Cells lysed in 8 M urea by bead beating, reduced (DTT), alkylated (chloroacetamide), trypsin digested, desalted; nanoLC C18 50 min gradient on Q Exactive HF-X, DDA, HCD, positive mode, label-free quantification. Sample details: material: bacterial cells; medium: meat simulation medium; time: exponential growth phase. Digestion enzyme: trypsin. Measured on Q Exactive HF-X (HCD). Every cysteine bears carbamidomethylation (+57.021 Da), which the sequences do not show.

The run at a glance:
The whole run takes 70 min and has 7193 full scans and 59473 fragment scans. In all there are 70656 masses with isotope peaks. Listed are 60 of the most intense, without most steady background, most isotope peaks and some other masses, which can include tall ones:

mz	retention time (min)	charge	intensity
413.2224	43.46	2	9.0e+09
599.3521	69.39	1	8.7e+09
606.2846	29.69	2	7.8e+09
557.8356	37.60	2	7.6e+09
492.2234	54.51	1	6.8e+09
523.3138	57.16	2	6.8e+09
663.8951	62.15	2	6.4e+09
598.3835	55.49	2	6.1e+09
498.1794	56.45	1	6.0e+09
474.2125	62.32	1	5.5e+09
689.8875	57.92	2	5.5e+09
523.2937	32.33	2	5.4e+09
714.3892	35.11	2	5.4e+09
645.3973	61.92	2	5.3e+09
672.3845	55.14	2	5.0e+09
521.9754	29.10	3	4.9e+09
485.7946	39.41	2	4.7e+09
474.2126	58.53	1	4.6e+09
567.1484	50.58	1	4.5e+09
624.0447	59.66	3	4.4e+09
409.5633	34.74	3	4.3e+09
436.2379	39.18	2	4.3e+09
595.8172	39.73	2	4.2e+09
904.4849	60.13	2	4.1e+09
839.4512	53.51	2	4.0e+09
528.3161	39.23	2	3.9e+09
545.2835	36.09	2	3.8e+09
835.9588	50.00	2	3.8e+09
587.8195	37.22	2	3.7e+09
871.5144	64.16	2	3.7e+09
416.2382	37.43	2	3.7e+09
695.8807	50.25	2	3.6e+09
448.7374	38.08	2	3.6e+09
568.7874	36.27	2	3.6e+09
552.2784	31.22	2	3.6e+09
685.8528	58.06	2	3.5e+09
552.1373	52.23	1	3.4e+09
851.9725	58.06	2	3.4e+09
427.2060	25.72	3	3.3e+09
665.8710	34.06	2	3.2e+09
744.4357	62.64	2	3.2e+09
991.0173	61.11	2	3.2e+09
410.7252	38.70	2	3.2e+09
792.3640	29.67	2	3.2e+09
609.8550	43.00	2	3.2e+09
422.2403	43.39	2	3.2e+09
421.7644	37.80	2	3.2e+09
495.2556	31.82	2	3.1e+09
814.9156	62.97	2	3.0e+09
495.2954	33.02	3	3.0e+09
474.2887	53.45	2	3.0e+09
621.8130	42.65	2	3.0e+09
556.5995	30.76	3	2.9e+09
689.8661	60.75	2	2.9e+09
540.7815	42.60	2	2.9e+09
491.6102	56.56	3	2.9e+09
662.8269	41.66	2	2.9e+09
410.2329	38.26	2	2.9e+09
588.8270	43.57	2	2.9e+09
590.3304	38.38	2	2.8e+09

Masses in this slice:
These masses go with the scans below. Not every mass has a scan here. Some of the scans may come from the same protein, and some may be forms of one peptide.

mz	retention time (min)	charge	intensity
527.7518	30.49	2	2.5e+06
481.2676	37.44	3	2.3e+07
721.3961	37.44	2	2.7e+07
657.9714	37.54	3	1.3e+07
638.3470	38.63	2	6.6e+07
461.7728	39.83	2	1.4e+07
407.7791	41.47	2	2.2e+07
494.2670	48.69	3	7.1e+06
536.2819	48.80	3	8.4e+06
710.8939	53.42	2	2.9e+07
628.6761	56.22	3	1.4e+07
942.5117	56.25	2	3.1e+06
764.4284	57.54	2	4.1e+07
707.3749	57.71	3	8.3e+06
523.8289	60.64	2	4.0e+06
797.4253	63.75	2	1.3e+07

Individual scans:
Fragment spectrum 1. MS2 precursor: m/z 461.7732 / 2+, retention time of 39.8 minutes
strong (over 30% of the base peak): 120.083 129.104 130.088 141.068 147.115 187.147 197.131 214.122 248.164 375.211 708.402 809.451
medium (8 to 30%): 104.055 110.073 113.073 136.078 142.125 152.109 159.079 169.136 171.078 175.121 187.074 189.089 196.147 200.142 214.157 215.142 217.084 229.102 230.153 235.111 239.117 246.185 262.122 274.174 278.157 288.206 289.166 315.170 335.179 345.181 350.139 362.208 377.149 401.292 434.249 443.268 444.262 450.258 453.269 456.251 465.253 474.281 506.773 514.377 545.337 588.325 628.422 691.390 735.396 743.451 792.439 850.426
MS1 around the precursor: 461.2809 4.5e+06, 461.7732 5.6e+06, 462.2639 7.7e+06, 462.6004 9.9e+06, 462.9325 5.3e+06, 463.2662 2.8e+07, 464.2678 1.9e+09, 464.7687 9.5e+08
Possible peptides:
- LTYGEIVK - 0.99
From: DRTGG domain-containing protein (CKN69_12340, A0A2R8A1G5)
Marked peaks: 129.10 = y1-H2O | 130.09 = y1-NH3 | 136.08 = imm(Y) | 147.12 = y1 | 187.15 = a2 | 197.13 = b2-H2O | 215.14 = b2 | 246.19 = y2 | 350.14 = YGE internal | 545.34 = y5 | 708.40 = y6 | 809.45 = y7
Probable second peptide in the scan: ADFNVPMK, charge 2, m/z 461.23; its peaks: 187.07 = b2 | 278.16 = y2 | 375.21 = y3 | 474.28 = y4 | 588.33 = y5 | 735.40 = y6 | 850.43 = y7

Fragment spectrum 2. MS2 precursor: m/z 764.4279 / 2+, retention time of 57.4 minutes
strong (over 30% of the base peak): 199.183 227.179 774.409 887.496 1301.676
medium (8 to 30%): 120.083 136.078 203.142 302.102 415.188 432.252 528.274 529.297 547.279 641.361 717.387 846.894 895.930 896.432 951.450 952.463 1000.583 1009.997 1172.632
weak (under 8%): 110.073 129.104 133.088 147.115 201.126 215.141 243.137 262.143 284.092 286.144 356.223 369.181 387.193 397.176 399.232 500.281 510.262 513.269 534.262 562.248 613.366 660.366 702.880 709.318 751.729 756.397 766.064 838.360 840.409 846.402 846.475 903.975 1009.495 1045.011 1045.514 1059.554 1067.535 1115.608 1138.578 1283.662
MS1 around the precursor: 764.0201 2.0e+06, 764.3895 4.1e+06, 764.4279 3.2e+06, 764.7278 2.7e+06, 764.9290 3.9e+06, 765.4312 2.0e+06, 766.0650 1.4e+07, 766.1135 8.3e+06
Possible peptides:
- IIEGDILGGIDGLDK - 0.99
From: DRTGG domain-containing protein (CKN69_12340, A0A2R8A1G5)
Marked peaks: 129.10 = y1-H2O | 147.12 = y1 | 199.18 = a2 | 215.14 = IE-CO internal | 227.18 = b2 | 243.14 = IE internal | 262.14 = y2 | 284.09 = EGD-H2O internal | 286.14 = GDI internal | 302.10 = EGD internal | 356.22 = b3 | 399.23 = GDIL internal | 415.19 = IEGD internal | 432.25 = y4 | 500.28 = a5 | 510.26 = b5-H2O | 528.27 = b5 | 547.28 = y5 | 613.37 = a6 | 641.36 = b6 | 660.37 = y6 | 717.39 = y7 | 756.40 = y8-H2O | 774.41 = y8 | 887.50 = y9 | 1000.58 = y10 | 1115.61 = y11 | 1172.63 = y12 | 1283.66 = y13-H2O | 1301.68 = y13

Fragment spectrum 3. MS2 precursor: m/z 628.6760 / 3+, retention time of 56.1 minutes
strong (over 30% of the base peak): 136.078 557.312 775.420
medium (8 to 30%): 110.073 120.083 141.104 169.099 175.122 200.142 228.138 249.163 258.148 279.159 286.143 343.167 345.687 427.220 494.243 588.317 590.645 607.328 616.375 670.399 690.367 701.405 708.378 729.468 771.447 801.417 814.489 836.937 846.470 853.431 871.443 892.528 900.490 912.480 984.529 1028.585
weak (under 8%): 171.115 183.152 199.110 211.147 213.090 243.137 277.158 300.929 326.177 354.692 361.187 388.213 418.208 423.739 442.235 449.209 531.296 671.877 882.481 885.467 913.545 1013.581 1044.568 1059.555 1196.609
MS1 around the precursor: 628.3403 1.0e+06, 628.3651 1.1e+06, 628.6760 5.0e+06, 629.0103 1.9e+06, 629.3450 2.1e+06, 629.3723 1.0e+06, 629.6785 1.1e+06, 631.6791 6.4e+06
Possible peptides:
- HDQILTYIETLPVGER - 0.99
From: DRTGG domain-containing protein (CKN69_12340, A0A2R8A1G5)
Marked peaks: 110.07 = imm(H) | 136.08 = imm(Y) | 175.12 = y1 | 183.15 = LP-CO internal | 211.15 = LP internal | 243.14 = IE internal | 249.16 = YI-CO internal | 277.16 = YI internal | 279.16 = y5 2+ | 286.14 = VGE internal | 345.69 = b6-H2O 2+ | 354.69 = b6 2+ | 361.19 = y3 | 427.22 = b7-H2O 2+ | 442.24 = y8-NH3 2+ | 494.24 = b4 | 557.31 = y5 | 607.33 = b5 | 670.40 = y6 | 690.37 = b6-H2O | 708.38 = b6 | 771.45 = y7 | 853.43 = b7-H2O | 871.44 = b7 | 882.48 = y8-H2O | 900.49 = y8 | 984.53 = b8 | 1013.58 = y9 | 1196.61 = b10-H2O
Probable second peptide in the scan: NLDVILGLENR, charge 2, m/z 628.36; its peaks: 228.14 = b2 | 343.17 = b3 | 418.21 = y3 | 531.30 = y4 | 588.32 = y5 | 701.41 = y6 | 814.49 = y7 | 1028.59 = y9

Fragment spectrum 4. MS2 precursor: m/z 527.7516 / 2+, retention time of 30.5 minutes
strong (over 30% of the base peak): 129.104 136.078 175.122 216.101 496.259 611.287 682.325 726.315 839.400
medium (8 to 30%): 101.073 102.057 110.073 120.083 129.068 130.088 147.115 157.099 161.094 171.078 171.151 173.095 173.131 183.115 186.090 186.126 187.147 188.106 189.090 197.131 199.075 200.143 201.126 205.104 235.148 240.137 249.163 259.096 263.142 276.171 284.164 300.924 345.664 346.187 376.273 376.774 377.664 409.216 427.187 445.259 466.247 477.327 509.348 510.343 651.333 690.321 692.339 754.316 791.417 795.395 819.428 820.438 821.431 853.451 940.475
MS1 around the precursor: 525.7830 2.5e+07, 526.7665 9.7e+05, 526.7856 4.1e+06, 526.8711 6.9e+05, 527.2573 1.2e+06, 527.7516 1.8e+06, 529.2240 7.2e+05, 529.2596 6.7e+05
Possible peptides:
- TNLDDGYTR - 0.99
From: tRNA(Ile)-lysidine synthase (tilS, A0AAW8RA64)
Marked peaks: 136.08 = imm(Y) | 175.12 = y1 | 188.11 = a2 | 199.08 = b2-NH3 | 216.10 = b2 | 276.17 = y2 | 427.19 = b4-NH3 | 496.26 = y4 | 611.29 = y5 | 726.32 = y6 | 839.40 = y7

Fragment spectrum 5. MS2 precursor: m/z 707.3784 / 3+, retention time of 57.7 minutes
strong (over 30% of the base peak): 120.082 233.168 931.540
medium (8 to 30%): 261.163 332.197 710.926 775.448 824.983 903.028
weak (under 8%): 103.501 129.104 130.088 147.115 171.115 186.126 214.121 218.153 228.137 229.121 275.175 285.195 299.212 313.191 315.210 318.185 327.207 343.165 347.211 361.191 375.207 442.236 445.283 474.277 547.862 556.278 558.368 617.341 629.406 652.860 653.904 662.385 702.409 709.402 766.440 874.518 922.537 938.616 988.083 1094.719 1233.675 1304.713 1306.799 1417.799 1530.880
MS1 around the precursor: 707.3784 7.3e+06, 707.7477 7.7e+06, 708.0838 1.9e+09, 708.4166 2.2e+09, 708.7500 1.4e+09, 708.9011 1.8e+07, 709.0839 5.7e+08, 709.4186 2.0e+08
Possible peptides: none found

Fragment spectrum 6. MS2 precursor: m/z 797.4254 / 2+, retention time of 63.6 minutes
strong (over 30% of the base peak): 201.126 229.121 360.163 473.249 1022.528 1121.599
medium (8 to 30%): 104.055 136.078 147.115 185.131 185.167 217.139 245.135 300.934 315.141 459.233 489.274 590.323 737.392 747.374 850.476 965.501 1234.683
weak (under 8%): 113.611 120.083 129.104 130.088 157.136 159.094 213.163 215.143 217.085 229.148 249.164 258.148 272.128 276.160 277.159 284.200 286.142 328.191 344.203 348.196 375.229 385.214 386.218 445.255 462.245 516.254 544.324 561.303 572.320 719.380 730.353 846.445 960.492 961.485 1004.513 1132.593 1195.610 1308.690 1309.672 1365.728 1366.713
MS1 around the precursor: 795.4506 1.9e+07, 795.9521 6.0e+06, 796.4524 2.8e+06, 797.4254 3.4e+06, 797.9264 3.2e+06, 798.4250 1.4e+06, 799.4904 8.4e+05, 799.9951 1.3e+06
Possible peptides:
- DIMLVGDIFTNVEK - 0.99
From: DRTGG domain-containing protein (CKN69_12340, A0A2R8A1G5)
Marked peaks: 104.06 = imm(M) | 120.08 = imm(F) | 129.10 = y1-H2O | 130.09 = y1-NH3 | 147.12 = y1 | 185.17 = LV-CO internal | 201.13 = a2 | 213.16 = LV internal | 217.14 = IM-CO internal | 229.12 = b2 | 245.14 = IM internal | 258.15 = y2-H2O | 272.13 = VGD internal | 276.16 = y2 | 286.14 = GDI internal | 344.20 = MLV internal | 360.16 = b3 | 375.23 = y3 | 385.21 = LVGD internal | 445.26 = a4 | 473.25 = b4 | 489.27 = y4 | 544.32 = a5 | 561.30 = y10 2+ | 572.32 = b5 | 590.32 = y5 | 719.38 = y6-H2O | 737.39 = y6 | 850.48 = y7 | 965.50 = y8 | 1022.53 = y9 | 1121.60 = y10 | 1234.68 = y11 | 1365.73 = y12

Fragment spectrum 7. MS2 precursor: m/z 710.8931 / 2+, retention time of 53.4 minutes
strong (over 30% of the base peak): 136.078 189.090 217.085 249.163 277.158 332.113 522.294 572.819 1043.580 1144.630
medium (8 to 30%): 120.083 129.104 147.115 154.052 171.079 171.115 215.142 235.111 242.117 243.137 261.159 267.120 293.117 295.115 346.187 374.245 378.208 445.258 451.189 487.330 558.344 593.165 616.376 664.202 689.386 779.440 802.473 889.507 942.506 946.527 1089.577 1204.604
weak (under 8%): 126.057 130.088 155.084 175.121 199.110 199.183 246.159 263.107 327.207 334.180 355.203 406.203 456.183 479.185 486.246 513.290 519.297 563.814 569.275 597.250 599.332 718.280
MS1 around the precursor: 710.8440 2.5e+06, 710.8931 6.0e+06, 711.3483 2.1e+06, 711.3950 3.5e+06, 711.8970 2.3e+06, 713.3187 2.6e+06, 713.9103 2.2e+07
Possible peptides:
- YITPGSLMIVGNR - 0.99
From: DRTGG domain-containing protein (CKN69_12340, A0A2R8A1G5)
Marked peaks: 136.08 = imm(Y) | 155.08 = PG internal | 171.12 = TP-CO internal | 175.12 = y1 | 199.11 = TP internal | 215.14 = IT internal | 242.12 = PGS internal | 249.16 = a2 | 277.16 = b2 | 346.19 = y3 | 355.20 = PGSL internal | 378.21 = b3 | 445.26 = y4 | 486.25 = PGSLM internal | 513.29 = y10-H2O 2+ | 522.29 = y10 2+ | 558.34 = y5 | 563.81 = y11-H2O 2+ | 572.82 = y11 2+ | 599.33 = PGSLMI internal | 689.39 = y6 | 802.47 = y7 | 889.51 = y8 | 946.53 = y9 | 1043.58 = y10 | 1144.63 = y11
Probable second peptide in the scan: SEDFYYEILNK, charge 2, m/z 710.84; its peaks: 147.12 = y1 | 217.09 = b2 | 261.16 = y2 | 332.11 = b3 | 374.25 = y3 | 479.19 = b4 | 487.33 = y4 | 616.38 = y5 | 779.44 = y6 | 942.51 = y7 | 1089.58 = y8 | 1204.60 = y9

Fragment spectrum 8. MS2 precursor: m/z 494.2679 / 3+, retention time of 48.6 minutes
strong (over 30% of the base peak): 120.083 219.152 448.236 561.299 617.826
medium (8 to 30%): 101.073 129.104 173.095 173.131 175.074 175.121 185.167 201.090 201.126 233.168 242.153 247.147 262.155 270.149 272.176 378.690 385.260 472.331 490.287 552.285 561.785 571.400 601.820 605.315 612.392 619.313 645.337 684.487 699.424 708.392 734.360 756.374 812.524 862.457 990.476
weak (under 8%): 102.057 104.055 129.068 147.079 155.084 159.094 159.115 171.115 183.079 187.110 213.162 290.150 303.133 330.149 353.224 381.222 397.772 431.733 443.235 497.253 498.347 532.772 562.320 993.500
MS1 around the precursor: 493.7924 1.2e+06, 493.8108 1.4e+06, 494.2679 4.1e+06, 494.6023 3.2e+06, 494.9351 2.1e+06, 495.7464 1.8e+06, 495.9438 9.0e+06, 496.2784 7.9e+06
Possible peptides:
- FVIGAMKEDAMLR - 0.99
From: DRTGG domain-containing protein (CKN69_12340, A0A2R8A1G5)
Marked peaks: 102.06 = imm(E) | 104.06 = imm(M) | 120.08 = imm(F) | 175.12 = y1 | 219.15 = a2 | 242.15 = IGA internal | 247.15 = b2 | 431.73 = y7 2+ | 490.29 = y4 | 497.25 = y8 2+ | 532.77 = y9 2+ | 605.32 = y5 | 617.83 = y11 2+ | 734.36 = y6 | 862.46 = y7 | 993.50 = y8
Probable second peptide in the scan: SSLSNLIPR, charge 2, m/z 493.79; its peaks: 175.07 = b2 | 272.18 = y2 | 385.26 = y3 | 498.35 = y4 | 612.39 = y5 | 699.42 = y6

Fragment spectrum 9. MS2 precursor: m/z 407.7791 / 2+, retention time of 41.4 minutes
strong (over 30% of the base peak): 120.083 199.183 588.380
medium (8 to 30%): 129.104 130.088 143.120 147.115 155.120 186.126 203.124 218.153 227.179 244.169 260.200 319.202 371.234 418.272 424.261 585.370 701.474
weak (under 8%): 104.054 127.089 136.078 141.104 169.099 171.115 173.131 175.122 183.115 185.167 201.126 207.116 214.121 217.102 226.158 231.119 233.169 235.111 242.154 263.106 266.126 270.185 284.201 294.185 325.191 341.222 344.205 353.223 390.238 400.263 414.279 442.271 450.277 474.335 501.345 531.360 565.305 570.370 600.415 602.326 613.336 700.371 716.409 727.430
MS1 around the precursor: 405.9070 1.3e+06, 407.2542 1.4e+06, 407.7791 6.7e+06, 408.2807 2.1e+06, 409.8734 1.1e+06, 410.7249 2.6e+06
Possible peptides:
- LIGIVTAK - 0.95
From: DRTGG domain-containing protein (CKN69_12340, A0A2R8A1G5)
Marked peaks: 129.10 = y1-H2O | 130.09 = y1-NH3 | 143.12 = IG-CO internal | 147.12 = y1 | 171.12 = IG internal | 199.18 = a2 | 201.13 = y2-NH3 | 218.15 = y2 | 227.18 = b2 | 270.19 = GIV internal | 284.20 = b3 | 319.20 = y3 | 371.23 = GIVT internal | 400.26 = y4-H2O | 418.27 = y4 | 531.36 = y5 | 570.37 = y6-H2O | 588.38 = y6

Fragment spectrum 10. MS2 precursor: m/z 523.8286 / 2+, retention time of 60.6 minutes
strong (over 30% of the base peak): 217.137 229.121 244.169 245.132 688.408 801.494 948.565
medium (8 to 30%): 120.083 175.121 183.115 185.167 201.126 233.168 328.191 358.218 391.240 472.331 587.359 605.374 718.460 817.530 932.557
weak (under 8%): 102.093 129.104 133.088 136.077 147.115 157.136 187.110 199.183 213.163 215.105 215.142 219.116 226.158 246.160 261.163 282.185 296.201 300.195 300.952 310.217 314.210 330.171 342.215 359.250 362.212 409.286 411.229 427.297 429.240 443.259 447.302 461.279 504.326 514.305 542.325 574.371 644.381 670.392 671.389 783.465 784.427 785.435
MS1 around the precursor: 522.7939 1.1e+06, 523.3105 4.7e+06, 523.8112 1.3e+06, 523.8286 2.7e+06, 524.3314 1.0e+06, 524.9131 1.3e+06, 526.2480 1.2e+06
Possible peptides: unidentified

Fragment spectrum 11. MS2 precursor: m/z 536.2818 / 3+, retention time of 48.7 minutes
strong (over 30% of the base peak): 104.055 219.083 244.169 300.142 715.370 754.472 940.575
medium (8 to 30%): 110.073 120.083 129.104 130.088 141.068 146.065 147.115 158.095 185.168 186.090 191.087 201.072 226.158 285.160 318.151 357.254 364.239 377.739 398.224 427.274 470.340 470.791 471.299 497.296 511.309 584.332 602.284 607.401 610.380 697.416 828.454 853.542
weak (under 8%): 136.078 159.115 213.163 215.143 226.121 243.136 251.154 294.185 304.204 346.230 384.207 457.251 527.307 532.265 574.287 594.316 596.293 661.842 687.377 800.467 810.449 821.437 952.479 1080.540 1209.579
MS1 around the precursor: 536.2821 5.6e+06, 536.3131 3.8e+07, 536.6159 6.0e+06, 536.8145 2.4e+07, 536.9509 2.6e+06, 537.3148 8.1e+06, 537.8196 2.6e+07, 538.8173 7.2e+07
Possible peptides:
- NAVIEQMNLHYFK - 0.99
From: DRTGG domain-containing protein (CKN69_12340, A0A2R8A1G5)
Marked peaks: 104.06 = imm(M) | 110.07 = imm(H) | 120.08 = imm(F) | 129.10 = y1-H2O | 130.09 = y1-NH3 | 136.08 = imm(Y) | 147.12 = y1 | 158.10 = a2 | 186.09 = b2 | 285.16 = b3 | 294.19 = y2 | 457.25 = y3 | 532.27 = y8-NH3 2+ | 594.32 = y4 | 596.29 = y9-H2O 2+ | 661.84 = y10 2+ | 821.44 = y6 | 952.48 = y7 | 1080.54 = y8 | 1209.58 = y9

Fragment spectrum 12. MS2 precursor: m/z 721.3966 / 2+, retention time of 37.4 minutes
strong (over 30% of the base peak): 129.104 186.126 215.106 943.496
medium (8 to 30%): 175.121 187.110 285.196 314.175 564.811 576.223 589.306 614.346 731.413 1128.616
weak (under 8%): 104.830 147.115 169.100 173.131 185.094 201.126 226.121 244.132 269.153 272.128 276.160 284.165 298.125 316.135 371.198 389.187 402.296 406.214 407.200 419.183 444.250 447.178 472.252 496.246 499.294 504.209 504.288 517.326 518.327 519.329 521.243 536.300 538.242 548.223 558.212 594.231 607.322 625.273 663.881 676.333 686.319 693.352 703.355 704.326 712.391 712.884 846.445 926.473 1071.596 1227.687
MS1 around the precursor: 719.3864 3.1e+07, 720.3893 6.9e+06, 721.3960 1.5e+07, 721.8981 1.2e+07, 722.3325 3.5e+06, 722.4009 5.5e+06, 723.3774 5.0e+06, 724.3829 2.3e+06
Possible peptides:
- DVVGKPDNLSIER - 0.99
From: DRTGG domain-containing protein (CKN69_12340, A0A2R8A1G5)
Marked peaks: 173.13 = LS-CO internal | 175.12 = y1 | 186.13 = GK internal | 187.11 = a2 | 201.13 = LS internal | 215.11 = b2 | 285.20 = VGK internal | 314.18 = b3 | 371.20 = b4 | 472.25 = y8 2+ | 499.29 = b5 | 504.29 = y4 | 536.30 = y9 2+ | 564.81 = y10 2+ | 614.35 = y11 2+ | 663.88 = y12 2+ | 712.39 = parent-H2O 2+ | 712.88 = parent-NH3 2+ | 731.41 = y6 | 846.45 = y7 | 926.47 = y8-NH3 | 943.50 = y8 | 1071.60 = y9 | 1128.62 = y10 | 1227.69 = y11

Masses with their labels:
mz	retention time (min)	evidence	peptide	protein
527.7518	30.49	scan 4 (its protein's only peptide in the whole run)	TNLDDGYTR	tilS (rests on one peptide)
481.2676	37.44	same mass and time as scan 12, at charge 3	DVVGKPDNLSIER	DRTGG domain-containing protein (A0A2R8A1G5)
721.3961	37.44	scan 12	DVVGKPDNLSIER	DRTGG domain-containing protein (A0A2R8A1G5)
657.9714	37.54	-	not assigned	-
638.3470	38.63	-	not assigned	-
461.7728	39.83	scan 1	LTYGEIVK	DRTGG domain-containing protein (A0A2R8A1G5)
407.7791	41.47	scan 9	LIGIVTAK	DRTGG domain-containing protein (A0A2R8A1G5)
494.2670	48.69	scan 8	FVIGAMKEDAMLR	DRTGG domain-containing protein (A0A2R8A1G5)
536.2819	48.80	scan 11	NAVIEQMNLHYFK	DRTGG domain-containing protein (A0A2R8A1G5)
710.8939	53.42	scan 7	YITPGSLMIVGNR	DRTGG domain-containing protein (A0A2R8A1G5)
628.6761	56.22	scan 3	HDQILTYIETLPVGER	DRTGG domain-containing protein (A0A2R8A1G5)
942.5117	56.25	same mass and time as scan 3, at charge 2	HDQILTYIETLPVGER	DRTGG domain-containing protein (A0A2R8A1G5)
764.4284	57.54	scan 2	IIEGDILGGIDGLDK	DRTGG domain-containing protein (A0A2R8A1G5)
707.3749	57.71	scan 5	not assigned	-
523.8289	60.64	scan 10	not assigned	-
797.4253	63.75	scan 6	DIMLVGDIFTNVEK	DRTGG domain-containing protein (A0A2R8A1G5)

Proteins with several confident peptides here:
- Scans 1, 2, 3, 6, 7, 8, 9, 11 and 12: 9 peptides of DRTGG domain-containing protein (CKN69_12340, A0A2R8A1G5). These scans cover residues 5-20, 72-94, 99-124, 187-200, 234-254 and 383-395 of its 443 residues.